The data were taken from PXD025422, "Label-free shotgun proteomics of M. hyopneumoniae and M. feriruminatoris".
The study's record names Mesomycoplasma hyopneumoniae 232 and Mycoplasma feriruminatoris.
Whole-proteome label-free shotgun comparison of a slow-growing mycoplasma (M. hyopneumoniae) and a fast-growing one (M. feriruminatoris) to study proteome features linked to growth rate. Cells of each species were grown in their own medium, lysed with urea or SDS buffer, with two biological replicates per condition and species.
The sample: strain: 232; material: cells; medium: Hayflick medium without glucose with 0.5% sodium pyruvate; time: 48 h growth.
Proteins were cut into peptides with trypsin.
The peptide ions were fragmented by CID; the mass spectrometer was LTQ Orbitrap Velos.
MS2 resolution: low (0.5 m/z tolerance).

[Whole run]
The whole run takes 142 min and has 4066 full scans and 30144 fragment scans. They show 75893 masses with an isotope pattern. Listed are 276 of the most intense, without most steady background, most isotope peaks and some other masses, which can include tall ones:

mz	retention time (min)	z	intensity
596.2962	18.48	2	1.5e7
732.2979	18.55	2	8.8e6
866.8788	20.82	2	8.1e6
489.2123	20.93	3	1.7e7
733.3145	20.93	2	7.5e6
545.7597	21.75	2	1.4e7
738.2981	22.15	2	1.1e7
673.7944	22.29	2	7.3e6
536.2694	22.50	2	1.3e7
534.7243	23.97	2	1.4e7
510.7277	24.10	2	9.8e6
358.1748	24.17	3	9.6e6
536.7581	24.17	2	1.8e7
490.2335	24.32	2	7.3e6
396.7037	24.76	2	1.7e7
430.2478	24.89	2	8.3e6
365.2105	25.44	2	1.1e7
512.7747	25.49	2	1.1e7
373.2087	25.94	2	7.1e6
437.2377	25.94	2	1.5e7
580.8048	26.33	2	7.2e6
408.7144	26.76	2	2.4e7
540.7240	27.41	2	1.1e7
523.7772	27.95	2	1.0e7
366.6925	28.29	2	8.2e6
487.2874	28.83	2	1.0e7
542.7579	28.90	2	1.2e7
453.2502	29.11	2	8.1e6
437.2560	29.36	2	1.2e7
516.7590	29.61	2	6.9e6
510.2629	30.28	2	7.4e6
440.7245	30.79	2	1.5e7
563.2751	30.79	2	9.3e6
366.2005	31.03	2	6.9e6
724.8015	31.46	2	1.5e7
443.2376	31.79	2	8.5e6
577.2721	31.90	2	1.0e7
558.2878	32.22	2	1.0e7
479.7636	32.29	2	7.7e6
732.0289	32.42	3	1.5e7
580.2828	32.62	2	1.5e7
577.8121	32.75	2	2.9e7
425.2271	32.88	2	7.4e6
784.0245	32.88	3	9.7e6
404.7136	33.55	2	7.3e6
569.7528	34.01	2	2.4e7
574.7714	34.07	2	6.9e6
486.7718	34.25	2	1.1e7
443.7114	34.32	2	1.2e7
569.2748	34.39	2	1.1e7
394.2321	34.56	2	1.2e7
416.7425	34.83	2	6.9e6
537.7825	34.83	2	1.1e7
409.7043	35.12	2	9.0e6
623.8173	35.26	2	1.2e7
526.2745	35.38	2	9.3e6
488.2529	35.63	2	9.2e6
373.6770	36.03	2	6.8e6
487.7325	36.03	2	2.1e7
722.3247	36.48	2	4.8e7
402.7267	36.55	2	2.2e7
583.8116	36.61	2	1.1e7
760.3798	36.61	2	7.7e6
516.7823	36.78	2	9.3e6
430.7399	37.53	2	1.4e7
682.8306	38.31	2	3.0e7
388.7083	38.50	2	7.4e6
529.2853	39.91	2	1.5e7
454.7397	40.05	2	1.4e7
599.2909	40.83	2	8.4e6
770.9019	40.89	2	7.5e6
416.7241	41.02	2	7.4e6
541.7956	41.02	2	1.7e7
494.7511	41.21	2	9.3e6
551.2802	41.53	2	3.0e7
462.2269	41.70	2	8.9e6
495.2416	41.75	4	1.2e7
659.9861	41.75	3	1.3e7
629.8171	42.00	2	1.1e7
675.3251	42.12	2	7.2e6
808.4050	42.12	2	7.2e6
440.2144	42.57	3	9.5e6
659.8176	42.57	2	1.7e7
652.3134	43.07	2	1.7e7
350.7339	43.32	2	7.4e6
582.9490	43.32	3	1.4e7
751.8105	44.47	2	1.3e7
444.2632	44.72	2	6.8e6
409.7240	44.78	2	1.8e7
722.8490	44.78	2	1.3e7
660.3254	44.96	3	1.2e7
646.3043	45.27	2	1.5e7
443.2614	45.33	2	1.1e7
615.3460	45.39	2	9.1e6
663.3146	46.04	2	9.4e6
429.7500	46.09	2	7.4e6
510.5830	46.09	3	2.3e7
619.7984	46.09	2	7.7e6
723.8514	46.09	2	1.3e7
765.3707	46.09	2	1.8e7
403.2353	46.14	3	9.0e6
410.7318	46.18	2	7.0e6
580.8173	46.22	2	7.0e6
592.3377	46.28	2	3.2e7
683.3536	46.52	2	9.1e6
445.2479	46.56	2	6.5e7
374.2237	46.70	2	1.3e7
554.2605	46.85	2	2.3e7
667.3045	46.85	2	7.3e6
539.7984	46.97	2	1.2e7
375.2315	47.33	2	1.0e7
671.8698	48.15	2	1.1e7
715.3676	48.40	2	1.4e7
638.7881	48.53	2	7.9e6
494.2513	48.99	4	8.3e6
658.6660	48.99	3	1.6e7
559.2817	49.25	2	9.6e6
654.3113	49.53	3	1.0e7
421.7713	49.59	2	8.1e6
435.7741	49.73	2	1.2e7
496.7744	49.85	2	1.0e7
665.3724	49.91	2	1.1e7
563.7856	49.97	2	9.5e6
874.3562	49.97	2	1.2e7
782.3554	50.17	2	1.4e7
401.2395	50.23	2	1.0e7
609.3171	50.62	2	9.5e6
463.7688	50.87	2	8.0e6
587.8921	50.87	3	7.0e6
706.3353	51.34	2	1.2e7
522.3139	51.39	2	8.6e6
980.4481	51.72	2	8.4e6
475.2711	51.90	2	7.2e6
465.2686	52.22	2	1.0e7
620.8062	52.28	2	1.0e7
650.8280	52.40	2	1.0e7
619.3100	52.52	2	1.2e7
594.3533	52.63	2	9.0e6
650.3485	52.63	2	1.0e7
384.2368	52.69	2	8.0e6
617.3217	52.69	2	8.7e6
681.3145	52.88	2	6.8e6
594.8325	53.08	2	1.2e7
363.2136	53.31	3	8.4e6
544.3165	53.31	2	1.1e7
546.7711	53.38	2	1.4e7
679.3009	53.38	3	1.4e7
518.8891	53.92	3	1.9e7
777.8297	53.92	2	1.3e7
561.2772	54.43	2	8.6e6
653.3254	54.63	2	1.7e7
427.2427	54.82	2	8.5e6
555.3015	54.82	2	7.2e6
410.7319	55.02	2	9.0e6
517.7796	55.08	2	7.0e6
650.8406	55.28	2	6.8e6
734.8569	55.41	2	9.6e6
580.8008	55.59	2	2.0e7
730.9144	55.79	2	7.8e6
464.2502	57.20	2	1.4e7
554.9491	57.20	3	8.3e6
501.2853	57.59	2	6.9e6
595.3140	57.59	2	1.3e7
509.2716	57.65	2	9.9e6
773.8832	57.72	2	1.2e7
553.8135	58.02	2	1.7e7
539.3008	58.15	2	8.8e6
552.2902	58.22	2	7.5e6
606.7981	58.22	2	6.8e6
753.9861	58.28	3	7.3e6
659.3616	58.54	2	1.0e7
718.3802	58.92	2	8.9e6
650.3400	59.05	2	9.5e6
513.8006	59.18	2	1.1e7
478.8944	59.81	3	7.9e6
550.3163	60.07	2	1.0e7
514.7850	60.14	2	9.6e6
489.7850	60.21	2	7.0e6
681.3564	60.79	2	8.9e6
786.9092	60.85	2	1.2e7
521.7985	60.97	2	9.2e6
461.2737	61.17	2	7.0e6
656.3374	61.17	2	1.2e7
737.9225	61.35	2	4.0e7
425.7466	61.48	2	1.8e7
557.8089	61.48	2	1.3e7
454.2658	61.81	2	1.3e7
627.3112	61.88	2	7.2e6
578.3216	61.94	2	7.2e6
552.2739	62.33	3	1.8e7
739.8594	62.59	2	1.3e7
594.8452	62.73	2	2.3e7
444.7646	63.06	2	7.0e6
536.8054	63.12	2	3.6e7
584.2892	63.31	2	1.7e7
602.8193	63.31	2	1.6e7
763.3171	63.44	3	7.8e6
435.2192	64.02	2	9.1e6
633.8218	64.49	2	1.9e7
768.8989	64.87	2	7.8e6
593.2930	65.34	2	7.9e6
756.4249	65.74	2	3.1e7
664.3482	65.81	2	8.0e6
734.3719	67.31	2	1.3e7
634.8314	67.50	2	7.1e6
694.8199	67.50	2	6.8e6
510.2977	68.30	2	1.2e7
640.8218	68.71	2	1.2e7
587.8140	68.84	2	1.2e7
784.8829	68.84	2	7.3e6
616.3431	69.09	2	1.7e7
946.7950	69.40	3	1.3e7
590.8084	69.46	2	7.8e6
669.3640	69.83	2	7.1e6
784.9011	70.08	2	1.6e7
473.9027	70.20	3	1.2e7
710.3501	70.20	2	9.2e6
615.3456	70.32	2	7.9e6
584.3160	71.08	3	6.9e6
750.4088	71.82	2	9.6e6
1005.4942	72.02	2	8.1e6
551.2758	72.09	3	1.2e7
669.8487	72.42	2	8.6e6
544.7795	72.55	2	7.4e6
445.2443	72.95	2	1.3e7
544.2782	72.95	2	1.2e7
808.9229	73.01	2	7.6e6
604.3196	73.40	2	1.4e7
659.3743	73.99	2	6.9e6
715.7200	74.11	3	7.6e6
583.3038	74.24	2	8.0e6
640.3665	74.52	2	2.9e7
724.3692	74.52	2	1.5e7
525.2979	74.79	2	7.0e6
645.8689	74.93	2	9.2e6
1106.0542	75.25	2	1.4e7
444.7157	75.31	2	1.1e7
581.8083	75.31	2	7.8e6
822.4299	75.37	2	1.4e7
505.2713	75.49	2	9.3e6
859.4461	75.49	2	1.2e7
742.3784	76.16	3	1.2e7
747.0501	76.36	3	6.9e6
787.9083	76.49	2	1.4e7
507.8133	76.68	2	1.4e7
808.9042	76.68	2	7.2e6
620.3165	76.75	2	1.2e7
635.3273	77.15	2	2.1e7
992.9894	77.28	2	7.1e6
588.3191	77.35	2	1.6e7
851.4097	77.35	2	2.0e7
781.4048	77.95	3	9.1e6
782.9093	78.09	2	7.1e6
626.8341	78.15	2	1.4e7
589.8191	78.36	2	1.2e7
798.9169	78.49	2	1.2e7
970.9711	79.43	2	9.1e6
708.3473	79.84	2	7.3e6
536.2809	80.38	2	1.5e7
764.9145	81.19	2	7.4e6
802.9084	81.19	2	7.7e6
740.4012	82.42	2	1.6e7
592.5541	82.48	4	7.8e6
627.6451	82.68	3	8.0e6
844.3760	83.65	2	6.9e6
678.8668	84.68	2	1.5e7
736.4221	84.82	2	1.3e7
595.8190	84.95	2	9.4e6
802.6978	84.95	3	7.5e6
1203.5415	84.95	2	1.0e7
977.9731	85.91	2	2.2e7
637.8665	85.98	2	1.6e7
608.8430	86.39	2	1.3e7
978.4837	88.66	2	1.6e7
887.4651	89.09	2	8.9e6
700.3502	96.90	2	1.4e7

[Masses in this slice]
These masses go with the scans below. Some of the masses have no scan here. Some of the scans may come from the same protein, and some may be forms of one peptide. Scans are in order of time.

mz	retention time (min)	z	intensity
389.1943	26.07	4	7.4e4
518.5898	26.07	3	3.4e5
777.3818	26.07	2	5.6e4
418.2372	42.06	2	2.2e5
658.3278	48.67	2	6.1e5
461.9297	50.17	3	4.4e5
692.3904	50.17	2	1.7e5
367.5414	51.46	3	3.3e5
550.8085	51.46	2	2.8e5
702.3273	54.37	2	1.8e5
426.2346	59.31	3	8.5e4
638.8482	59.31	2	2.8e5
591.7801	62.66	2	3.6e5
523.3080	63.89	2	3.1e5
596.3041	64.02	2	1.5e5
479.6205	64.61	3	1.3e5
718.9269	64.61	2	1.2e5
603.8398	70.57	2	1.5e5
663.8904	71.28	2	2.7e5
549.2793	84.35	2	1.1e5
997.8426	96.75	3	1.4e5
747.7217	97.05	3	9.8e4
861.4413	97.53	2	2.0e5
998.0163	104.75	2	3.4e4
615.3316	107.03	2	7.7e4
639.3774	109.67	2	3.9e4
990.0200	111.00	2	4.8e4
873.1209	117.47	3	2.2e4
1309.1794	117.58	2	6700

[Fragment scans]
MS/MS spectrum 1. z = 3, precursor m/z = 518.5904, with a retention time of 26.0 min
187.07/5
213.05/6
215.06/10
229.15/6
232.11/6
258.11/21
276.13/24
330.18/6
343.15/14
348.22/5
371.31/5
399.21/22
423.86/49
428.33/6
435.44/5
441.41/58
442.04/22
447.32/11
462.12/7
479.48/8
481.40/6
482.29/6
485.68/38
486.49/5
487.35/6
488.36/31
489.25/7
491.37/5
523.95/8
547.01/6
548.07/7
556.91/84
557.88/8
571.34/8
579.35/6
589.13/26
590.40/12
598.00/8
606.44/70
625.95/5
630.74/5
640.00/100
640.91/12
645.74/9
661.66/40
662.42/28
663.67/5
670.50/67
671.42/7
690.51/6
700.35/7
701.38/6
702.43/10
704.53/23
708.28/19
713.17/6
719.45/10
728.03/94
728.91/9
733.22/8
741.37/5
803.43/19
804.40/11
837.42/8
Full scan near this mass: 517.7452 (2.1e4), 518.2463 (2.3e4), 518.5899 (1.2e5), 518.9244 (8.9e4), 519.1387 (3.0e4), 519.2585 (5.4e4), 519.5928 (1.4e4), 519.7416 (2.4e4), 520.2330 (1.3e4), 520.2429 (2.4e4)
Ranked matches:
  VDQVHEIRDGEEK: almost certain, 99%
From: ABC transporter ATP binding protein (mhp023, Q602C7, Mesomycoplasma hyopneumoniae)
Peaks accounted for:
- 640.00: b11²⁺
- 728.03: y12²⁺
- 556.91: y9²⁺
- 606.44: y10²⁺
- 670.50: y11²⁺
- 423.86: y7²⁺
- 485.68: y12³⁺
- 488.36: y8²⁺
- 276.13: y2
- 704.53: b12²⁺
- 442.04: b4
- 258.11: y2-H2O
- 803.43: b7-H2O
- 708.28: b6
- 343.15: b3
- 804.40: b7-H2O iso1
- 447.32: y11³⁺
- 215.06: b2
- 733.22: y6
- 462.12: y4
- 579.35: b5
- 187.07: a2

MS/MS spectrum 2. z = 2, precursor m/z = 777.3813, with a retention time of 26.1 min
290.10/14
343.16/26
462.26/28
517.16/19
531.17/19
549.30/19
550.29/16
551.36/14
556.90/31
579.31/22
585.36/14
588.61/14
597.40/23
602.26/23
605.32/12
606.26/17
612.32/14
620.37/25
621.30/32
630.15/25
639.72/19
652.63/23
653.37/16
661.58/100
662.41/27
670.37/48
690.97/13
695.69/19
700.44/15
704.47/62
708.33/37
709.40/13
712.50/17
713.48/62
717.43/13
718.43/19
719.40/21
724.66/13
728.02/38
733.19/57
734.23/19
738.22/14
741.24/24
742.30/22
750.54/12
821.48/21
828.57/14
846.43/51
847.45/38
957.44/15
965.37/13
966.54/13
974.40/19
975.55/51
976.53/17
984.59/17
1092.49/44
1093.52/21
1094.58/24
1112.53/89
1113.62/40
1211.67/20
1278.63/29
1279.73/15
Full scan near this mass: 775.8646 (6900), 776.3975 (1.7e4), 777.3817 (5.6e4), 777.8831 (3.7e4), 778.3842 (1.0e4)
The same neutral mass as scan 1, at another charge and at about the same time. Shared peaks include scan 1's b5, b6, b12²⁺, y4, y6, y9²⁺, y11²⁺ and y12²⁺.
Ranked matches:
  VDQVHEIRDGEEK: almost certain, 99%
From: ABC transporter ATP binding protein (mhp023, Q602C7, Mesomycoplasma hyopneumoniae)
Peaks accounted for:
- 1112.53: y9
- 704.47: b12²⁺
- 733.19: y6
- 975.55: y8
- 846.43: y7
- 670.37: y11²⁺
- 1092.49: b9
- 1113.62: y9 iso1
- 728.02: y12²⁺
- 708.33: b6
- 556.90: y9²⁺
- 1278.63: b11
- 462.26: y4
- 343.16: b3
- 579.31: b5
- 1093.52: b9 iso1
- 821.48: b7
- 1211.67: y10
- 734.23: y6 iso1
- 976.53: y8 iso1
- 957.44: y8-H2O
- 1279.73: b11 iso1
- 709.40: b6 iso1

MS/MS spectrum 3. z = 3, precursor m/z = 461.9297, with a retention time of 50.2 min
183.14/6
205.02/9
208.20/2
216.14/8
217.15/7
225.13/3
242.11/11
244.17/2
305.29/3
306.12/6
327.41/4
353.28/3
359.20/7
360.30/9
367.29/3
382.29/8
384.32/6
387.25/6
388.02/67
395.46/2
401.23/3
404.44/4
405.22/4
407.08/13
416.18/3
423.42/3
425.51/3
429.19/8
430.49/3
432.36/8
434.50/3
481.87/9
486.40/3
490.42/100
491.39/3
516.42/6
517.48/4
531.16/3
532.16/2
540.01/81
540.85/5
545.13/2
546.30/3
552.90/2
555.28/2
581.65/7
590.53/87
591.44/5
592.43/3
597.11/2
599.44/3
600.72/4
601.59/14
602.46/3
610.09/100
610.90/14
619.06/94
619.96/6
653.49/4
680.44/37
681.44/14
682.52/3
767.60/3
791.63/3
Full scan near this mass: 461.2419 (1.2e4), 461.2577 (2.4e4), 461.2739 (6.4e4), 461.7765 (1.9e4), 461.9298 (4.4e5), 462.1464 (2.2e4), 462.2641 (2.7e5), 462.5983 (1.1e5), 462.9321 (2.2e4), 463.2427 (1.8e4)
Ranked matches:
  FGTVVLNHQIQK: almost certain, 99%
From: ABC transporter ATP binding protein (mhp023, Q602C7, Mesomycoplasma hyopneumoniae)
Peaks accounted for:
- 490.42: y8²⁺
- 619.06: y11²⁺
- 590.53: y10²⁺
- 540.01: y9²⁺
- 388.02: y3
- 407.08: y11-H2O³⁺
- 360.30: y9³⁺
- 205.02: b2
- 306.12: b3

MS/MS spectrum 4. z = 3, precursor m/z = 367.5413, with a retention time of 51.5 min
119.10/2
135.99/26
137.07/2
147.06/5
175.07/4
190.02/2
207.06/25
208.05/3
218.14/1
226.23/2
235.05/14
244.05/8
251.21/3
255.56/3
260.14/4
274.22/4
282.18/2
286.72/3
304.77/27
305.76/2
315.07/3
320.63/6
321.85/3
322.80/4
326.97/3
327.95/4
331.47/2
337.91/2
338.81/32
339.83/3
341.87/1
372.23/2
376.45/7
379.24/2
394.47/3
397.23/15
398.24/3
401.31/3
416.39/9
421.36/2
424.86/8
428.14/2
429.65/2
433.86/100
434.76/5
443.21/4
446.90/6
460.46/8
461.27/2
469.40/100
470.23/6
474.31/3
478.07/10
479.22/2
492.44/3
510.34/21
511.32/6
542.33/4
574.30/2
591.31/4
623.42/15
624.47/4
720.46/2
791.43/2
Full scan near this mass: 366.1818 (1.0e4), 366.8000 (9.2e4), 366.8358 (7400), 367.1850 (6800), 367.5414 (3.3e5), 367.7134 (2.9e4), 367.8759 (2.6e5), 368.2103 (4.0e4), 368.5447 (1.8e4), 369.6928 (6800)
Ranked matches:
  YADQIIHIK: highly likely, 85%
  YADQIIHLK: less likely, 15%
From: ABC transporter ATP binding protein (mhp023, Q602C7, Mesomycoplasma hyopneumoniae)
Fragments explained for the leading candidate:
- 469.40: y8²⁺
- 433.86: y7²⁺
- 135.99: immonium Y
- 207.06: a2
- 510.34: y4
- 623.42: y5
- 397.23: y3
- 235.05: b2
- 478.07: b4
- 460.46: y8-H2O²⁺
- 376.45: y6²⁺
- 511.32: y4 iso1
- 147.06: y1
- 591.31: b5
- 260.14: y2
- 624.47: y5 iso1
- 398.24: y3 iso1
- 255.56: y4²⁺
- 421.36: b7²⁺
- 479.22: b4 iso1

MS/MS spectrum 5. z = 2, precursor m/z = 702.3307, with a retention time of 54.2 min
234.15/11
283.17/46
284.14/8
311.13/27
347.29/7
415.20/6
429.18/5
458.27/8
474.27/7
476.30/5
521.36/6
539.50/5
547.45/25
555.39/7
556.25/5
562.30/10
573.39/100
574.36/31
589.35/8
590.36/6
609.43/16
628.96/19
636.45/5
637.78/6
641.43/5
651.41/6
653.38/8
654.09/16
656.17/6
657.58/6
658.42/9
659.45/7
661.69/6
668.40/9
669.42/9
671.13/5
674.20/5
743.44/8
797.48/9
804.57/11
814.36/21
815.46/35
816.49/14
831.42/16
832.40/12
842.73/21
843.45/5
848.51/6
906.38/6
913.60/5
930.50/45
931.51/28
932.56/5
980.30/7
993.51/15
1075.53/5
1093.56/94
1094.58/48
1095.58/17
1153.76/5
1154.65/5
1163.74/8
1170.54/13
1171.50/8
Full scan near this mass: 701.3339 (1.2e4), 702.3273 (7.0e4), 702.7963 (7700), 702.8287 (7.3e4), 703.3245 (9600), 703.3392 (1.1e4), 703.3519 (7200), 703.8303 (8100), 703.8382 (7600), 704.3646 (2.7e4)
Ranked matches:
  FYYDNQPEISK: almost certain, 99%
From: ABC transporter ATP binding protein (mhp023, Q602C7, Mesomycoplasma hyopneumoniae)
Peaks accounted for:
- 573.39: y5
- 1093.56: y9
- 1094.58: y9 iso1
- 283.17: a2
- 930.50: y8
- 815.46: y7
- 574.36: y5 iso1
- 931.51: y8 iso1
- 311.13: b2
- 547.45: y9²⁺
- 814.36: b6-NH3
- 628.96: y10²⁺
- 831.42: b6
- 816.49: y7 iso1
- 1170.54: b9
- 234.15: y2
- 797.48: y7-H2O
- 1171.50: b9 iso1
- 589.35: b4
- 458.27: y4-H2O
- 347.29: y3
- 555.39: y5-H2O
- 474.27: b3
- 476.30: y4
- 1075.53: y9-H2O

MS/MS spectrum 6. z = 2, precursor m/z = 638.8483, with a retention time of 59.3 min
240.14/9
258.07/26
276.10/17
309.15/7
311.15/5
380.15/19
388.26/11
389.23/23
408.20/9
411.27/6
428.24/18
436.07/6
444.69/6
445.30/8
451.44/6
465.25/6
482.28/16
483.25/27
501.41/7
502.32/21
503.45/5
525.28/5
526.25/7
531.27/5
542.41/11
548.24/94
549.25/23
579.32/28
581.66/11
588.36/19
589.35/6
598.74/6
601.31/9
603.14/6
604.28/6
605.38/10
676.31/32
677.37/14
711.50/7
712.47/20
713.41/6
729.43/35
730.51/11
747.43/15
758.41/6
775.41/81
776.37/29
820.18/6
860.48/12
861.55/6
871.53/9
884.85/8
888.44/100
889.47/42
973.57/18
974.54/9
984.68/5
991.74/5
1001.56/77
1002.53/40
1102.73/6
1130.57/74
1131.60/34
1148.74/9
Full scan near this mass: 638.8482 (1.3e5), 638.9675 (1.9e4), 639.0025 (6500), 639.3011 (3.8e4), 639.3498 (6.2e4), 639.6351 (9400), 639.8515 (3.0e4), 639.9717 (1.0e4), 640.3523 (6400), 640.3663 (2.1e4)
Ranked matches:
  REFDQVLLEK: almost certain, 99%
From: a variant or close relative of ABC transporter ATP binding protein (mhp023, Q602C7, Mesomycoplasma hyopneumoniae)
Peaks accounted for:
- 888.44: b7
- 548.24: b4
- 775.41: b6
- 1001.56: b8
- 1130.57: b9
- 889.47: b7 iso1
- 1002.53: b8 iso1
- 729.43: y6
- 1131.60: b9 iso1
- 676.31: b5
- 776.37: b6 iso1
- 258.07: a2 or y2-H2O
- 389.23: y3
- 549.25: b4 iso1
- 502.32: y4
- 712.47: y6-NH3
- 973.57: y8-H2O or a8
- 276.10: y2
- 677.37: b5 iso1
- 860.48: a7
- 388.26: b6²⁺
- 730.51: y6 iso1
- 601.31: y5
- 711.50: y6-H2O
- 444.69: b7²⁺
- 758.41: b6-NH3
- 713.41: y6-NH3 iso1
- 503.45: y4 iso1
- 531.27: b4-NH3

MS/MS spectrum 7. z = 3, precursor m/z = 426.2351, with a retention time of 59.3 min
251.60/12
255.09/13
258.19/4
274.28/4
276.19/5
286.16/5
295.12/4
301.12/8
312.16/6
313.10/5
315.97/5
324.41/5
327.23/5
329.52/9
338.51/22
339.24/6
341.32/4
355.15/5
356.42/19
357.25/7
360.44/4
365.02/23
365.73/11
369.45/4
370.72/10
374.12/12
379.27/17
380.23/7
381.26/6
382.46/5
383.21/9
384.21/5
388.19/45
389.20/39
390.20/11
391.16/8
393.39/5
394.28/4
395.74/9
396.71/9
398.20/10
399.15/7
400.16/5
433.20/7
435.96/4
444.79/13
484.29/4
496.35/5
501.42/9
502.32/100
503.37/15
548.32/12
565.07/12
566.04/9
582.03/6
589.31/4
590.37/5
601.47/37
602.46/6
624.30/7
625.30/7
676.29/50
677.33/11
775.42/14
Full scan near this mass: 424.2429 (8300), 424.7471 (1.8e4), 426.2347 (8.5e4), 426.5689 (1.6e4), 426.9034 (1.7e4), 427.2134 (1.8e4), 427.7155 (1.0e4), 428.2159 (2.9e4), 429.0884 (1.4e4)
Same neutral mass as scan 6, in a different charge state and at about the same time. Recurring here: that scan's b4, b5, b6, b6²⁺, b7²⁺, y2, y4 and y5.
Ranked matches:
  REFDQVLLEK: almost certain, 99%
From: a variant or close relative of ABC transporter ATP binding protein (mhp023, Q602C7, Mesomycoplasma hyopneumoniae)
Peaks accounted for:
- 502.32: y4
- 676.29: b5
- 388.19: b6²⁺
- 601.47: y5
- 356.42: y6-H2O²⁺
- 379.27: b6-H2O²⁺
- 503.37: y4 iso1
- 775.42: b6
- 444.79: b7²⁺
- 548.32: b4
- 365.73: y6²⁺
- 677.33: b5 iso1
- 501.42: b8²⁺
- 301.12: y5²⁺
- 433.20: b3
- 602.46: y5 iso1
- 276.19: y2
- 496.35: y8²⁺
- 286.16: b2
- 484.29: y4-H2O

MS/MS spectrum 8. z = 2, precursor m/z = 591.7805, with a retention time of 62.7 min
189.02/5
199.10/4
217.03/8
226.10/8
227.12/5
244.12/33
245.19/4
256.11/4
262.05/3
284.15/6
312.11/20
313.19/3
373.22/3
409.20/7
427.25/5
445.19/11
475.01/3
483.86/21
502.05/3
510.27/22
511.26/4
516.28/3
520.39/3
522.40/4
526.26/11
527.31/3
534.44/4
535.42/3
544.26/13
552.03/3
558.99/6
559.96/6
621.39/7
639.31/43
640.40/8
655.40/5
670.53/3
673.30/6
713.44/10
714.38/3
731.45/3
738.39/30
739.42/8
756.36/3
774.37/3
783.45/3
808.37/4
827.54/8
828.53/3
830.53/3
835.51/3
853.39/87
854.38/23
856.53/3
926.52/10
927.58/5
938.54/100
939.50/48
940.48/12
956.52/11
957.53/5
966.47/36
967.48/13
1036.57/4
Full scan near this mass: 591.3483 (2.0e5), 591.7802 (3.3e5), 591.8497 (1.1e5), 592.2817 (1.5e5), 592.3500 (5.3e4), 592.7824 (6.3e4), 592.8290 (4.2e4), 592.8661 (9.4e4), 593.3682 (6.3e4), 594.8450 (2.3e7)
Ranked matches:
  DTIDVETFDK: almost certain, 99%
From: ABC transporter ATP binding protein (mhp023, Q602C7, Mesomycoplasma hyopneumoniae)
Peaks accounted for:
- 853.39: y7
- 639.31: y5
- 966.47: y8
- 244.12: y2-H2O
- 738.39: y6
- 854.38: y7 iso1
- 510.27: y4
- 483.86: y8²⁺
- 312.11: b3-H2O
- 544.26: b5
- 967.48: y8 iso1
- 445.19: b4
- 526.26: b5-H2O
- 640.40: y5 iso1
- 217.03: b2
- 739.42: y6 iso1
- 409.20: y3
- 673.30: b6
- 189.02: a2
- 511.26: y4 iso1
- 199.10: b2-H2O
- 1036.57: b9
- 516.28: a5
- 527.31: b5-H2O iso1
- 774.37: b7
- 756.36: b7-H2O
- 262.05: y2

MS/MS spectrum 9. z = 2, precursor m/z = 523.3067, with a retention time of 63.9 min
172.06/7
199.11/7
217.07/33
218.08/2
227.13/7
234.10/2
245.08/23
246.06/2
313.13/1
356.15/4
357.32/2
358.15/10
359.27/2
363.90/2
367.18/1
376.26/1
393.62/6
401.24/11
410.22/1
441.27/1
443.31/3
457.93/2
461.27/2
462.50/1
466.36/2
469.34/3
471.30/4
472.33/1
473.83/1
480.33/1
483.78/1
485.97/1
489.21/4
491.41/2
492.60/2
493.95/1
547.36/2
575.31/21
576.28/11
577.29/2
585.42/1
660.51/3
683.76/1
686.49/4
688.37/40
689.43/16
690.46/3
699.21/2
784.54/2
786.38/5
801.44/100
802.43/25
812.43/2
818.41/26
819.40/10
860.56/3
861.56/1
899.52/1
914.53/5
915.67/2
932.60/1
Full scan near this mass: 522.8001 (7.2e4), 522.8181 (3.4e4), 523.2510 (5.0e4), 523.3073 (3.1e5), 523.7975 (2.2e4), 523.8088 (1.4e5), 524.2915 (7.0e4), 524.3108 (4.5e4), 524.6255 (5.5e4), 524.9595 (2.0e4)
Ranked matches:
  MIIINNLSK: almost certain, 99%
From: ABC transporter ATP binding protein (mhp023, Q602C7, Mesomycoplasma hyopneumoniae)
Peaks accounted for:
- 801.44: y7
- 688.37: y6
- 217.07: a2
- 802.43: y7 iso1
- 245.08: b2
- 575.31: y5
- 689.43: y6 iso1
- 401.24: y7²⁺
- 358.15: b3
- 227.13: b2-H2O
- 914.53: y8
- 471.30: b4
- 461.27: y4
- 359.27: b3 iso1
- 915.67: y8 iso1
- 472.33: b4 iso1

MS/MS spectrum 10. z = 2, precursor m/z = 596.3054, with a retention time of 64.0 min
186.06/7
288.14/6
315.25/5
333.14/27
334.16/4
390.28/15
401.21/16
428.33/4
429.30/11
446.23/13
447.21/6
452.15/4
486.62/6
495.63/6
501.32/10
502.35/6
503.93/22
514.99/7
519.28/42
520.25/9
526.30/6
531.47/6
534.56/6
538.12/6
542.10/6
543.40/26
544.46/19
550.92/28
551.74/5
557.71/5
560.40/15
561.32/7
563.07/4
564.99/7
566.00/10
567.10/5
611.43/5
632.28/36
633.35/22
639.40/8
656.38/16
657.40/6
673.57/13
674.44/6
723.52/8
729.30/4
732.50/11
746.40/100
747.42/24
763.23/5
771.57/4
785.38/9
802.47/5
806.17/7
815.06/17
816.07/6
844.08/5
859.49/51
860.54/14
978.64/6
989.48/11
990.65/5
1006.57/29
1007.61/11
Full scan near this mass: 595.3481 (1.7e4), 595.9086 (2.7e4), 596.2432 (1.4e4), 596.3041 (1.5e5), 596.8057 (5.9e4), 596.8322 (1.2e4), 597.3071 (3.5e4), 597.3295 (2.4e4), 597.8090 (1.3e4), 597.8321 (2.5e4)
Ranked matches:
  ANFLNIENEK: almost certain, 99%
From: ABC transporter ATP binding protein (mhp023, Q602C7, Mesomycoplasma hyopneumoniae)
Peaks accounted for:
- 746.40: y6
- 859.49: y7
- 519.28: y4
- 632.28: y5
- 1006.57: y8
- 333.14: b3
- 747.42: y6 iso1
- 503.93: y8²⁺
- 656.38: b6-NH3
- 560.40: b5
- 390.28: y3
- 860.54: y7 iso1
- 446.23: b4
- 989.48: y8-NH3
- 429.30: b4-NH3
- 1007.61: y8 iso1
- 501.32: y4-H2O
- 520.25: y4 iso1
- 785.38: b7-NH3
- 186.06: b2
- 561.32: b5 iso1
- 657.40: b6-NH3 iso1
- 802.47: b7
- 315.25: b3-H2O
- 990.65: y8-NH3 iso1
- 729.30: y6-NH3
- 428.33: b4-H2O

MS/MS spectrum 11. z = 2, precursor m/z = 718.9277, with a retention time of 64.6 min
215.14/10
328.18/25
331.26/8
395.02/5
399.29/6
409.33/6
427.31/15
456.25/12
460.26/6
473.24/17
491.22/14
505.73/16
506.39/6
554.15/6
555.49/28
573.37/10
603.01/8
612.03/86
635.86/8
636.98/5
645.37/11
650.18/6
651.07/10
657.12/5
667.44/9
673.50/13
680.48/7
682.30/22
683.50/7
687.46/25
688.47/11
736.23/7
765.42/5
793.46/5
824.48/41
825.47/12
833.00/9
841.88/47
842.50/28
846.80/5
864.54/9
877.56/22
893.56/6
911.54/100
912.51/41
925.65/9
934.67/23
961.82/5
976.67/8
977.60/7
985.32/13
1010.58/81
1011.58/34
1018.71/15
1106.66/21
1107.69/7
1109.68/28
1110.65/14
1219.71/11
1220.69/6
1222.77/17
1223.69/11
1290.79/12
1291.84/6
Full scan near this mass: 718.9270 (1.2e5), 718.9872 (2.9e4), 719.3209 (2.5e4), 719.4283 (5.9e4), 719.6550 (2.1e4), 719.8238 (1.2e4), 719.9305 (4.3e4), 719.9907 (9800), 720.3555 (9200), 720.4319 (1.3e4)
Ranked matches:
  TILVVSHNLELAK: highly likely, 85%
  TILVVSHNLEIAK: less likely, 15%
From: ABC transporter ATP binding protein (mhp023, Q602C7, Mesomycoplasma hyopneumoniae)
Fragments explained for the leading candidate:
- 911.54: y8
- 612.03: y11²⁺
- 1010.58: y9
- 824.48: y7
- 912.51: y8 iso1
- 1011.58: y9 iso1
- 555.49: y10²⁺
- 1109.68: y10
- 328.18: b3
- 687.46: y6
- 1106.66: b10
- 1222.77: y11
- 505.73: y9²⁺
- 427.31: b4
- 1110.65: y10 iso1
- 456.25: y8²⁺
- 825.47: y7 iso1
- 1290.79: b12
- 1219.71: b11
- 688.47: y6 iso1
- 1223.69: y11 iso1
- 215.14: b2
- 573.37: y5
- 864.54: b8
- 331.26: y3
- 603.01: y11-H2O²⁺
- 1107.69: b10 iso1
- 977.60: b9
- 1220.69: b11 iso1
- 1291.84: b12 iso1
- 460.26: y4
- 893.56: y8-H2O
- 399.29: a4
- 409.33: b4-H2O

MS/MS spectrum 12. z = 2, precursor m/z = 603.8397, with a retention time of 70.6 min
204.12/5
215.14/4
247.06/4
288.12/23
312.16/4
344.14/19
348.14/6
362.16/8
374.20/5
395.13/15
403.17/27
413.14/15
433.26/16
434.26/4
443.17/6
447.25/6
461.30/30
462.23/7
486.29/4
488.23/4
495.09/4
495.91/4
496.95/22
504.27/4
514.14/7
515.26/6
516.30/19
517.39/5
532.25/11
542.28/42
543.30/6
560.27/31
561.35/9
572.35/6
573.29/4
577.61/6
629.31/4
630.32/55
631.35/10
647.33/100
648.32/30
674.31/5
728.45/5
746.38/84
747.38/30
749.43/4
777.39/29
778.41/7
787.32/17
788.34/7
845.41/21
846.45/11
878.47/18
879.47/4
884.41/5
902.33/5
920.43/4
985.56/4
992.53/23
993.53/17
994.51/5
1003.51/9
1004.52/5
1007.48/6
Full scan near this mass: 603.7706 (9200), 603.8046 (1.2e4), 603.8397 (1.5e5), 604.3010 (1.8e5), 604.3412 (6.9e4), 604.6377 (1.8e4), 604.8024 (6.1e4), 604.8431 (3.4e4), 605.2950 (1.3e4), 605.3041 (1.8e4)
Ranked matches:
  LTFVVGESGIGK: almost certain, 99%
From: ABC transporter ATP binding protein (mhp023, Q602C7, Mesomycoplasma hyopneumoniae)
Peaks accounted for:
- 647.33: y7
- 746.38: y8
- 630.32: y7-NH3
- 542.28: b5-H2O
- 560.27: b5
- 648.32: y7 iso1
- 461.30: y5 or b4
- 747.38: y8 iso1
- 992.53: y10
- 496.95: y10²⁺
- 845.41: y9
- 344.14: b3-H2O
- 993.53: y10 iso1
- 433.26: a4
- 846.45: y9 iso1
- 532.25: a5
- 631.35: y7-NH3 iso1
- 561.35: b5 iso1
- 1003.51: b10
- 362.16: b3
- 572.35: y6-H2O
- 374.20: y4
- 204.12: y2
- 1004.52: b10 iso1
- 629.31: y7-H2O
- 215.14: b2
- 985.56: b10-H2O

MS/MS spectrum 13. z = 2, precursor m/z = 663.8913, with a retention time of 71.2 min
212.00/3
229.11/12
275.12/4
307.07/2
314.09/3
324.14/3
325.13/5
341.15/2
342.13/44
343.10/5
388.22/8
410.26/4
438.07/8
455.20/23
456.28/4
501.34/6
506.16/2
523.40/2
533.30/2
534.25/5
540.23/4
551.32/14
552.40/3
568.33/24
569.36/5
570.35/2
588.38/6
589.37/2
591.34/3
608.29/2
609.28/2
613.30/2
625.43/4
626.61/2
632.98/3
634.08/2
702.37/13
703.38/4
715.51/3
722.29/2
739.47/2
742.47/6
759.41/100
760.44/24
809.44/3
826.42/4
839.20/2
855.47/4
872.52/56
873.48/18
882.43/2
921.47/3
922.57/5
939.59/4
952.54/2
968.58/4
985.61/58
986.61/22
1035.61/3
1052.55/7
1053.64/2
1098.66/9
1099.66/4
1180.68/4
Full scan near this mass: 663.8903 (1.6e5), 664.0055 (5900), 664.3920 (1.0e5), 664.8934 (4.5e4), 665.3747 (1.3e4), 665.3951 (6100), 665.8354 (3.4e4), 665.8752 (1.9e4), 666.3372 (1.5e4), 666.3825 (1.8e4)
Ranked matches:
  NNILIGNSLIQK: almost certain, 99%
From: ABC transporter ATP binding protein (mhp023, Q602C7, Mesomycoplasma hyopneumoniae)
Peaks accounted for:
- 759.41: y7
- 985.61: y9
- 872.52: y8
- 342.13: b3
- 568.33: b5
- 760.44: y7 iso1
- 455.20: b4
- 986.61: y9 iso1
- 873.48: y8 iso1
- 551.32: b5-NH3
- 702.37: y6
- 229.11: b2
- 1098.66: y10
- 438.07: b4-NH3
- 388.22: y3
- 1052.55: b10
- 501.34: y4
- 588.38: y5
- 742.47: y7-NH3
- 325.13: b3-NH3
- 569.36: b5 iso1
- 922.57: b9-NH3
- 968.58: y9-NH3
- 1180.68: b11
- 625.43: b6
- 540.23: a5
- 855.47: y8-NH3
- 939.59: b9
- 275.12: y2
- 703.38: y6 iso1
- 826.42: b8
- 1099.66: y10 iso1
- 456.28: b4 iso1
- 324.14: b3-H2O
- 552.40: b5-NH3 iso1
- 809.44: b8-NH3
- 212.00: b2-NH3
- 314.09: a3
- 1035.61: b10-NH3
- 921.47: b9-H2O
- 1053.64: b10 iso1
- 589.37: y5 iso1
- 626.61: b6 iso1
- 739.47: b7
- 608.29: b6-NH3
- 722.29: b7-NH3

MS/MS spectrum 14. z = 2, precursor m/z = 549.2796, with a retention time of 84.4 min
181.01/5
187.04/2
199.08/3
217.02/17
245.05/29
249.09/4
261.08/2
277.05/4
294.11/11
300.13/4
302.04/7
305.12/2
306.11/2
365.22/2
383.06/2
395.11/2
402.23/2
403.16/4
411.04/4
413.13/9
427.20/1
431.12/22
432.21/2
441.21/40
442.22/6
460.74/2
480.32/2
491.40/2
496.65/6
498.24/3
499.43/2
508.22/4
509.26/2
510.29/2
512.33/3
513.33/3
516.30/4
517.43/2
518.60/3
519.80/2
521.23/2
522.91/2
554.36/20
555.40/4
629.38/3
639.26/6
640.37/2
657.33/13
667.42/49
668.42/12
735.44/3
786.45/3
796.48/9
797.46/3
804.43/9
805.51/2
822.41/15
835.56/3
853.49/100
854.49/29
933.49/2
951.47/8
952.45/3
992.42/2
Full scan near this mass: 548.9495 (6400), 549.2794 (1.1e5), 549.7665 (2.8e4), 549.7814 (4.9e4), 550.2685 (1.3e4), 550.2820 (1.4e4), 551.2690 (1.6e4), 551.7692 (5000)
Ranked matches:
  DEGEIIFFK: about even, 50%
  DEGEILFFK: about even, 50%
From: ABC transporter ATP binding protein (mhp023, Q602C7, Mesomycoplasma hyopneumoniae)
Fragments explained for the leading candidate:
- 853.49: y7
- 667.42: y5
- 441.21: y3
- 854.49: y7 iso1
- 245.05: b2
- 431.12: b4
- 554.36: y4
- 217.02: a2
- 657.33: b6
- 668.42: y5 iso1
- 294.11: y2
- 804.43: b7
- 413.13: b4-H2O
- 796.48: y6
- 951.47: b8
- 302.04: b3
- 442.22: y3 iso1
- 639.26: b6-H2O
- 555.40: y4 iso1
- 403.16: a4
- 786.45: b7-H2O
- 797.46: y6 iso1
- 835.56: y7-H2O
- 952.45: b8 iso1
- 432.21: b4 iso1
- 933.49: b8-H2O
- 805.51: b7 iso1
- 640.37: b6-H2O iso1

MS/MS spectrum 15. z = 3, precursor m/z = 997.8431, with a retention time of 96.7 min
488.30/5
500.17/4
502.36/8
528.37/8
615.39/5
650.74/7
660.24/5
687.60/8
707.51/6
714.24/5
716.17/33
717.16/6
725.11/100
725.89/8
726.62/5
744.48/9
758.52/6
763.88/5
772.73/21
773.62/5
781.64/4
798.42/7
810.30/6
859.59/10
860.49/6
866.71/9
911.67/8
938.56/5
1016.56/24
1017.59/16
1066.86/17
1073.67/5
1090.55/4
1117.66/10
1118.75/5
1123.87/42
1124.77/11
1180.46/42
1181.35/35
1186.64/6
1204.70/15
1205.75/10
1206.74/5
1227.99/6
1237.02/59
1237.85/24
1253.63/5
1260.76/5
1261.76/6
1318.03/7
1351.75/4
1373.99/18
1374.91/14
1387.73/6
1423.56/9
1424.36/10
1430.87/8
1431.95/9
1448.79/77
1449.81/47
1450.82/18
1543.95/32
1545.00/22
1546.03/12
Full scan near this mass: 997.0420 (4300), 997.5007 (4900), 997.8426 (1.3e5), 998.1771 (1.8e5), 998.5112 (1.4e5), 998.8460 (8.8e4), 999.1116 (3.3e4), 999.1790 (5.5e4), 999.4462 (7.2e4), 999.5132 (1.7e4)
Ranked matches:
  SMDSVIINRPFIGIPFSEEDQQEIVK: almost certain, 99%
From: ABC transporter ATP binding protein (mhp023, Q602C7, Mesomycoplasma hyopneumoniae)
Peaks accounted for:
- 725.11: y12²⁺
- 1448.79: y12
- 1237.02: y21²⁺
- 1449.81: y12 iso1
- 1123.87: y19²⁺
- 1180.46: y20²⁺
- 716.17: b13²⁺
- 1543.95: b14
- 1016.56: b9
- 1545.00: b14 iso1
- 772.73: b14²⁺ or y13-H2O²⁺
- 1373.99: b24²⁺
- 1066.86: y18²⁺
- 1017.59: b9 iso1
- 1204.70: y10
- 859.59: y7
- 1205.75: y10 iso1
- 1117.66: y9
- 866.71: y15²⁺
- 744.48: y6
- 1423.56: b25²⁺
- 1430.87: b13
- 502.36: b5-H2O
- 687.60: b12²⁺
- 810.30: y14²⁺
- 1186.64: y10-H2O
- 615.39: b6-H2O
- 726.62: y6-H2O
- 1260.76: b11
- 1118.75: y9 iso1
- 488.30: y4
- 781.64: y13²⁺
- 1351.75: y11

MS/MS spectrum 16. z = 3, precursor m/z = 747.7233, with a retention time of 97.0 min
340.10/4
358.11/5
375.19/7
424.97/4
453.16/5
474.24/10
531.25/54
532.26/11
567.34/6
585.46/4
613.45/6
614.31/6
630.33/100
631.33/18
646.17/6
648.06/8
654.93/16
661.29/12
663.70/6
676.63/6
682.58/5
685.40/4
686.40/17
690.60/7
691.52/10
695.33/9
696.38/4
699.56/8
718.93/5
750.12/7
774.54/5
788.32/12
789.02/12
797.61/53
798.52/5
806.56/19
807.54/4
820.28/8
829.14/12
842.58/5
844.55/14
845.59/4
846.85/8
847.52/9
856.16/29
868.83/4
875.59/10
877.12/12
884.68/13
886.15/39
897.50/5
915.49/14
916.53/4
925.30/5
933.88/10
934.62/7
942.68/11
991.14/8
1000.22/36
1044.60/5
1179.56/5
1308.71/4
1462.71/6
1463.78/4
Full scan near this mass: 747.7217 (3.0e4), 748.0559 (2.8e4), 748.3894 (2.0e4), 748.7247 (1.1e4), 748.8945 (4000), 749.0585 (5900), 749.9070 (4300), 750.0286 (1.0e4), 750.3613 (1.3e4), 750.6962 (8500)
Ranked matches:
  ELDLNQFSHIEATIVGVNNK: almost certain, 99%
From: ABC transporter ATP binding protein (mhp023, Q602C7, Mesomycoplasma hyopneumoniae)
Peaks accounted for:
- 630.33: y6
- 531.25: y5
- 797.61: b14-H2O²⁺
- 886.15: y16²⁺
- 1000.22: y18²⁺
- 856.16: b15²⁺
- 806.56: b14²⁺
- 631.33: y6 iso1
- 654.93: b11-H2O²⁺
- 844.55: y8
- 915.49: y9
- 884.68: b16²⁺
- 877.12: y16-H2O²⁺
- 829.14: y15²⁺
- 942.68: y17²⁺
- 532.26: y5 iso1
- 474.24: y4
- 691.52: y13²⁺
- 875.59: b16-H2O²⁺
- 695.33: b6-H2O
- 991.14: b18²⁺ or y18-H2O²⁺
- 846.85: b15-H2O²⁺
- 648.06: y12²⁺
- 699.56: b12²⁺
- 750.12: b13²⁺
- 375.19: y3
- 567.34: b5-H2O
- 663.70: b11²⁺
- 1179.56: b10-H2O
- 1044.60: y10
- 453.16: b4-H2O
- 897.50: y9-H2O
- 845.59: y8 iso1
- 340.10: b3-H2O
- 916.53: y9 iso1

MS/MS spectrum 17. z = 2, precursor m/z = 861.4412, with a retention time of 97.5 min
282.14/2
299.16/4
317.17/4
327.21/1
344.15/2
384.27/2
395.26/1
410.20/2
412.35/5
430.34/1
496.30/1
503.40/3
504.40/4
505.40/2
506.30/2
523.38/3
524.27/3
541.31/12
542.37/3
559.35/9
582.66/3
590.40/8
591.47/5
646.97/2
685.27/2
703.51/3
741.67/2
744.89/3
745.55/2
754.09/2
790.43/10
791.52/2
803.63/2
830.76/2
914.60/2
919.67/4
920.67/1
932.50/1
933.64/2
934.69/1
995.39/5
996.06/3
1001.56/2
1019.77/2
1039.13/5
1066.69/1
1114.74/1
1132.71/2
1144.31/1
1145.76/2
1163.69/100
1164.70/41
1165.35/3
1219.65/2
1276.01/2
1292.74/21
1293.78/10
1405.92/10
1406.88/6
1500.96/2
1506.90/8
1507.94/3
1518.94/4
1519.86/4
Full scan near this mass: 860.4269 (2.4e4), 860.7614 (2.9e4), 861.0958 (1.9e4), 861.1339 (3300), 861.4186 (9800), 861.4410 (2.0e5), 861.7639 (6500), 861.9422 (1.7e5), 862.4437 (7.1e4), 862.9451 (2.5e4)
Ranked matches:
  SQTLEPFESISWIGK: almost certain, 99%
From: ABC transporter ATP binding protein (mhp023, Q602C7, Mesomycoplasma hyopneumoniae)
Peaks accounted for:
- 1163.69: y10
- 1164.70: y10 iso1
- 1292.74: y11
- 541.31: b5-H2O
- 790.43: y7
- 1293.78: y11 iso1
- 1405.92: y12 or b12
- 559.35: b5
- 1506.90: y13
- 590.40: y5
- 412.35: b4-H2O
- 1519.86: b13 iso1
- 1518.94: b13
- 919.67: y8
- 703.51: y6
- 1507.94: y13 iso1
- 503.40: y4
- 582.66: y10²⁺
- 1145.76: y10-H2O
- 1219.65: b11
- 646.97: y11²⁺
- 1132.71: b10
- 754.09: y13²⁺
- 791.52: y7 iso1
- 920.67: y8 iso1

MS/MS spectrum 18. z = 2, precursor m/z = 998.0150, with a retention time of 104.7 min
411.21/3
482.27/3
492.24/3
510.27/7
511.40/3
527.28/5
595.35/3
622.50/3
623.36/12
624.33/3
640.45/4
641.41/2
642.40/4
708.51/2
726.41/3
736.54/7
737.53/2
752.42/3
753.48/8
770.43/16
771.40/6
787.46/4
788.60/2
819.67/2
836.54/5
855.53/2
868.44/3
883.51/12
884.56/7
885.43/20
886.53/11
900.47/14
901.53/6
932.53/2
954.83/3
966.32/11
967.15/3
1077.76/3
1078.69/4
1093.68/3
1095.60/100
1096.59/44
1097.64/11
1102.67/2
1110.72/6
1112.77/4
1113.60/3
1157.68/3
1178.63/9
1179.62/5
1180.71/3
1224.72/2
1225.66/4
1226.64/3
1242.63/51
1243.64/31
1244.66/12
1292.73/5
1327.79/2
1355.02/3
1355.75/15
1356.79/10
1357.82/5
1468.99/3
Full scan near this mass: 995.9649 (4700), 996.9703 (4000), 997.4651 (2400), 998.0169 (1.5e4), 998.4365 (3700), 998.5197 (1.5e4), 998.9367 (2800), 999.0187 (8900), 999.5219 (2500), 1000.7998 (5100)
Ranked matches:
  LAIDNLIM(ox)PIDQSNFFK: highly likely, 90%
From: ABC transporter ATP binding protein (mhp023, Q602C7, Mesomycoplasma hyopneumoniae)
Peaks accounted for:
- 1095.60: y9
- 1242.63: y10
- 1096.59: y9 iso1
- 1243.64: y10 iso1
- 885.43: y7
- 770.43: y6
- 1355.75: y11
- 900.47: b8
- 623.36: b6-NH3
- 883.51: b8-NH3
- 886.53: y7 iso1
- 1356.79: y11 iso1
- 753.48: b7
- 884.56: b8-NH3 iso1
- 510.27: b5-NH3
- 736.54: b7-NH3
- 901.53: b8 iso1
- 1110.72: b10
- 771.40: y6 iso1
- 527.28: b5
- 640.45: b6
- 642.40: y5
- 1225.66: b11
- 1226.64: b11 iso1
- 1093.68: b10-NH3
- 511.40: b5-NH3 iso1
- 868.44: y7-NH3
- 752.42: y6-H2O
- 641.41: b6 iso1
- 737.53: b7-NH3 iso1

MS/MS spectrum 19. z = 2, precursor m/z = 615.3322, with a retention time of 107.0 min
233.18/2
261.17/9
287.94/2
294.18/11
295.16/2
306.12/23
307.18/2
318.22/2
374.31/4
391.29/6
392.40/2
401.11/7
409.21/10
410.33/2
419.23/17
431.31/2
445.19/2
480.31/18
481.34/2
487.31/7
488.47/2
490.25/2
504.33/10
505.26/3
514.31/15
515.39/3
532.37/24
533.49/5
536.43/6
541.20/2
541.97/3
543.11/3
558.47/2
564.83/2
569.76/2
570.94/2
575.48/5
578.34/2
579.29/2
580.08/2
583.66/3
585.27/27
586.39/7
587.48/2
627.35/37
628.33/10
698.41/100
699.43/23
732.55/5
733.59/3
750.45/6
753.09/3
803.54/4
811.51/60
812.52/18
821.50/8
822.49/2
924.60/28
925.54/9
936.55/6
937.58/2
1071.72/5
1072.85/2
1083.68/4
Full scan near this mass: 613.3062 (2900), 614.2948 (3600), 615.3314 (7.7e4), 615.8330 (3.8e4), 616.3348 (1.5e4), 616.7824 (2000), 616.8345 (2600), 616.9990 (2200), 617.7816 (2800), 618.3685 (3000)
Ranked matches:
  TGFLLAFADFK: almost certain, 99%
From: ABC transporter ATP binding protein (mhp023, Q602C7, Mesomycoplasma hyopneumoniae)
Peaks accounted for:
- 698.41: y6
- 811.51: y7
- 627.35: y5
- 924.60: y8
- 585.27: b6-H2O
- 532.37: b5
- 699.43: y6 iso1
- 306.12: b3
- 480.31: y4
- 812.52: y7 iso1
- 419.23: b4
- 514.31: b5-H2O
- 294.18: y2
- 504.33: a5
- 628.33: y5 iso1
- 409.21: y3
- 925.54: y8 iso1
- 821.50: b8
- 936.55: b9
- 750.45: b7
- 536.43: y9²⁺
- 533.49: b5 iso1
- 732.55: b7-H2O
- 1071.72: y9
- 575.48: a6
- 803.54: b8-H2O
- 1083.68: b10
- 515.39: b5-H2O iso1
- 733.59: b7-H2O iso1
- 937.58: b9 iso1
- 481.34: y4 iso1
- 822.49: b8 iso1
- 1072.85: y9 iso1
- 410.33: y3 iso1

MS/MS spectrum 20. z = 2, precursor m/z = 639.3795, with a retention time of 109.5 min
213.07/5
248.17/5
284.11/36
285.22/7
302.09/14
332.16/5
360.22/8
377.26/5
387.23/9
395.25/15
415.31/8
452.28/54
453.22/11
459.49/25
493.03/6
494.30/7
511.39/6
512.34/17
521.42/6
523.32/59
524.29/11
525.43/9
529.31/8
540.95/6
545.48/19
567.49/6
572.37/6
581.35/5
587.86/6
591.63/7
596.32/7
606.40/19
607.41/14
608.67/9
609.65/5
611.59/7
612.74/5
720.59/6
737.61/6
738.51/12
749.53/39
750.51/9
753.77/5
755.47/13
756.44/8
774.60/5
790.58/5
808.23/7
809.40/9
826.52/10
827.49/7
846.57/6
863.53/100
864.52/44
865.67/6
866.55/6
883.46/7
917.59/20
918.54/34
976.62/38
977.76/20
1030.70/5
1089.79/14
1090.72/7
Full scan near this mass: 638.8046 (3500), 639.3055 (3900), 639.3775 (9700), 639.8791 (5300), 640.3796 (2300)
Ranked matches:
  STLINLIAGFTK: almost certain, 99%
From: ABC transporter ATP binding protein (mhp023, Q602C7, Mesomycoplasma hyopneumoniae)
Peaks accounted for:
- 863.53: y8
- 523.32: y5
- 452.28: y4
- 864.52: y8 iso1
- 749.53: y7
- 976.62: y9
- 284.11: b3-H2O
- 977.76: y9 iso1
- 545.48: y10²⁺
- 512.34: b5-NH3
- 395.25: y3
- 1089.79: y10
- 302.09: b3
- 755.47: b7
- 738.51: b7-NH3
- 524.29: y5 iso1
- 453.22: y4 iso1
- 826.52: b8
- 387.23: a4
- 750.51: y7 iso1
- 415.31: b4
- 756.44: b7 iso1
- 529.31: b5
- 1090.72: y10 iso1
- 883.46: b9
- 511.39: b5-H2O
- 866.55: b9-NH3
- 846.57: y8-NH3
- 737.61: b7-H2O
- 248.17: y2
- 1030.70: b10
- 377.26: y3-H2O

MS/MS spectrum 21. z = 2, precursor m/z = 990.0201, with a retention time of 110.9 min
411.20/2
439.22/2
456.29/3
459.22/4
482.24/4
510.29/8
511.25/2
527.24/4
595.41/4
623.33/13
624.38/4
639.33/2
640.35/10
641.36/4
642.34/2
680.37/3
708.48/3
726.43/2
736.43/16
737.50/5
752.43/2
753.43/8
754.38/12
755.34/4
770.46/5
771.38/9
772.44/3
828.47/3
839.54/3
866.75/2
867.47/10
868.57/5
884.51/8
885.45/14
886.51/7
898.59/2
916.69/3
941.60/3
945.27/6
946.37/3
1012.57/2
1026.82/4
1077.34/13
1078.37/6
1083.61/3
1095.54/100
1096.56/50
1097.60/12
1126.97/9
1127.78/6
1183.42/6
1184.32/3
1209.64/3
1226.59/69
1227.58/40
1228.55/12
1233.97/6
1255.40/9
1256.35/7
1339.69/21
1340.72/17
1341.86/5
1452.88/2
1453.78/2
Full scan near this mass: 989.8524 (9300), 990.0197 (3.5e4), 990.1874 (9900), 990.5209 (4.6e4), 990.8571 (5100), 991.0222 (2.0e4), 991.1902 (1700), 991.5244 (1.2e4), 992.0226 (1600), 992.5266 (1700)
Relative to scan 18, this peptide measures about 15.99 Da lighter. Shared peaks include scan 18's b5, b6, b7, y5, y6, y7 and y9. Shifted by that mass: that scan's b8 to 884.51, b11 to 1209.64, y10 to 1226.59, y11 to 1339.69.
Ranked matches:
  LAIDNLIMPIDQSNFFK: highly likely, 90%
From: ABC transporter ATP binding protein (mhp023, Q602C7, Mesomycoplasma hyopneumoniae)
Peaks accounted for:
- 1095.54: y9
- 1226.59: y10
- 1096.56: y9 iso1
- 1227.58: y10 iso1
- 1339.69: y11
- 1340.72: y11 iso1
- 736.43: b7-NH3
- 885.45: y7
- 623.33: b6-NH3
- 867.47: b8-NH3
- 640.35: b6
- 884.51: b8
- 510.29: b5-NH3
- 753.43: b7
- 886.51: y7 iso1
- 770.46: y6
- 737.50: b7-NH3 iso1
- 868.57: b8-NH3 iso1
- 527.24: b5
- 641.36: b6 iso1
- 1209.64: b11
- 752.43: y6-H2O
- 511.25: b5-NH3 iso1
- 1453.78: y12 iso1
- 642.34: y5
- 1452.88: y12

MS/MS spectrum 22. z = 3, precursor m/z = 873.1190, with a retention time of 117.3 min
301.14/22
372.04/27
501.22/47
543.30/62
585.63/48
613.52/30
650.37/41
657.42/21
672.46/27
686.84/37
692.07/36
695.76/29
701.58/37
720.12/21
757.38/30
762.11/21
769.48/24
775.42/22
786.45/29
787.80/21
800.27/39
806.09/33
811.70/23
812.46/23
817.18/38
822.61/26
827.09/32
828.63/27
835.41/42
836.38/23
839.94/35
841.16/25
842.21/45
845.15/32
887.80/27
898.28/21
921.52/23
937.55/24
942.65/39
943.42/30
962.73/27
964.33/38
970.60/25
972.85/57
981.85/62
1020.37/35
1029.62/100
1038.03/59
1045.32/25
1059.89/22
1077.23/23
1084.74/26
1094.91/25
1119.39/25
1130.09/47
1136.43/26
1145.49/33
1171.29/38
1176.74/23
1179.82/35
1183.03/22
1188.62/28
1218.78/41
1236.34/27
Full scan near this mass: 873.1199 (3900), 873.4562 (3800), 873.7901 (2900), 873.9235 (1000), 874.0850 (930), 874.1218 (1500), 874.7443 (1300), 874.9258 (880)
Ranked matches:
  DSLNLIGDFLETNTNLANQNAVLK: highly likely, 90%
From: ABC transporter ATP binding protein (mhp023, Q602C7, Mesomycoplasma hyopneumoniae)
Peaks accounted for:
- 543.30: b5
- 981.85: y18²⁺
- 1130.09: b21²⁺
- 650.37: y12²⁺
- 1179.82: b22²⁺
- 786.45: y7
- 672.46: y6
- 1236.34: b23²⁺
- 1084.74: y10
- 970.60: y9
- 1094.91: y20²⁺ or b20²⁺
- 769.48: y7-NH3

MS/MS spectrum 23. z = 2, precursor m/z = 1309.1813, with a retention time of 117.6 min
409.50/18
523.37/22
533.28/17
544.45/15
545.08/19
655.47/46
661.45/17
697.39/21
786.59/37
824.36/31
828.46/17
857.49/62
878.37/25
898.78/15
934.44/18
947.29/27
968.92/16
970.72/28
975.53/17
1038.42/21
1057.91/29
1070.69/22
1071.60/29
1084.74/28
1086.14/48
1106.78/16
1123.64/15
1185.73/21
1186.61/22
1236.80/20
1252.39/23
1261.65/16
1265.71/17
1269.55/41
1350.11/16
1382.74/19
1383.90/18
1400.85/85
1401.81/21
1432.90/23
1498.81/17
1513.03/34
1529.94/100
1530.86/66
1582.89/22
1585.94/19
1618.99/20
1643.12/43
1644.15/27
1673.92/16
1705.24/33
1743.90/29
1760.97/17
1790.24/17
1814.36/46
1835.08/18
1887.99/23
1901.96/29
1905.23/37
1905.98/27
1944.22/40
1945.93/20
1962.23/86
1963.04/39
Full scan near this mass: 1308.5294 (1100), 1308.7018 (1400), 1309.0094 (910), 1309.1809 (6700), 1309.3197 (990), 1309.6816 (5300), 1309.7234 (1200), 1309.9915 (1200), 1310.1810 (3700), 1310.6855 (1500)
The same neutral mass as scan 22, in a different charge state and at about the same time. Shared peaks include that scan's y7, y9 and y10.
Ranked matches:
  DSLNLIGDFLETNTNLANQNAVLK: almost certain, 99%
From: ABC transporter ATP binding protein (mhp023, Q602C7, Mesomycoplasma hyopneumoniae)
Peaks accounted for:
- 1529.94: y14
- 1962.23: y18
- 1400.85: y13
- 1530.86: y14 iso1
- 857.49: y8
- 655.47: y6-NH3
- 1643.12: y15
- 1963.04: y18 iso1
- 786.59: y7
- 1905.23: y17
- 1071.60: b10-NH3
- 1743.90: b16-NH3
- 970.72: y9
- 1084.74: y10
- 1644.15: y15 iso1
- 1432.90: b13
- 1887.99: y17-NH3
- 1070.69: b10-H2O
- 1401.81: y13 iso1
- 1038.42: y19²⁺
- 1185.73: y11
- 1945.93: b18
- 828.46: b8
- 975.53: b9
- 1760.97: b16
- 544.45: y5

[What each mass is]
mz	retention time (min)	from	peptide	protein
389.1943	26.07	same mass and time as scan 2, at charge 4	VDQVHEIRDGEEK	mhp023
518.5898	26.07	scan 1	VDQVHEIRDGEEK	mhp023
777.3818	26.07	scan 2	VDQVHEIRDGEEK	mhp023
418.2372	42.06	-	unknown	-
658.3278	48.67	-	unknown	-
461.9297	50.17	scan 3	FGTVVLNHQIQK	mhp023
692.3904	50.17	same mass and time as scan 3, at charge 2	FGTVVLNHQIQK	mhp023
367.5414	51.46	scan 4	YADQIIHIK	mhp023
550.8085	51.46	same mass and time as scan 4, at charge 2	YADQIIHIK	mhp023
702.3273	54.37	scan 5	FYYDNQPEISK	mhp023
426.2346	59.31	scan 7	REFDQVLLEK	a variant or close relative of mhp023
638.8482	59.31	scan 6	REFDQVLLEK	a variant or close relative of mhp023
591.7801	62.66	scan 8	DTIDVETFDK	mhp023
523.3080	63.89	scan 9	MIIINNLSK	mhp023
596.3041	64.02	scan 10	ANFLNIENEK	mhp023
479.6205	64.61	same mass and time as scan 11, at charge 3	TILVVSHNLELAK	mhp023
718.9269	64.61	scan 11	TILVVSHNLELAK	mhp023
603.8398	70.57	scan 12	LTFVVGESGIGK	mhp023
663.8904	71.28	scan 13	NNILIGNSLIQK	mhp023
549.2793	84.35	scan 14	DEGEIIFFK (I or L uncertain)	mhp023
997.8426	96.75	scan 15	SMDSVIINRPFIGIPFSEEDQQEIVK	mhp023
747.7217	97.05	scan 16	ELDLNQFSHIEATIVGVNNK	mhp023
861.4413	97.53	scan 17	SQTLEPFESISWIGK	mhp023
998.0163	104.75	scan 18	LAIDNLIM(ox)PIDQSNFFK	mhp023
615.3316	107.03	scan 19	TGFLLAFADFK	mhp023
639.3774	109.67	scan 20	STLINLIAGFTK	mhp023
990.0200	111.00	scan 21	LAIDNLIMPIDQSNFFK	mhp023
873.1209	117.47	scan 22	DSLNLIGDFLETNTNLANQNAVLK	mhp023
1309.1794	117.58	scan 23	DSLNLIGDFLETNTNLANQNAVLK	mhp023

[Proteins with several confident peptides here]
- Scans 1, 2, 3, 4, 5, 6, 7, 8, 9, 10, 11, 12, 13, 14, 15, 16, 17, 18, 19, 20, 21, 22 and 23: 19 peptides of ABC transporter ATP binding protein (mhp023, Q602C7, Mesomycoplasma hyopneumoniae) or of its close relatives.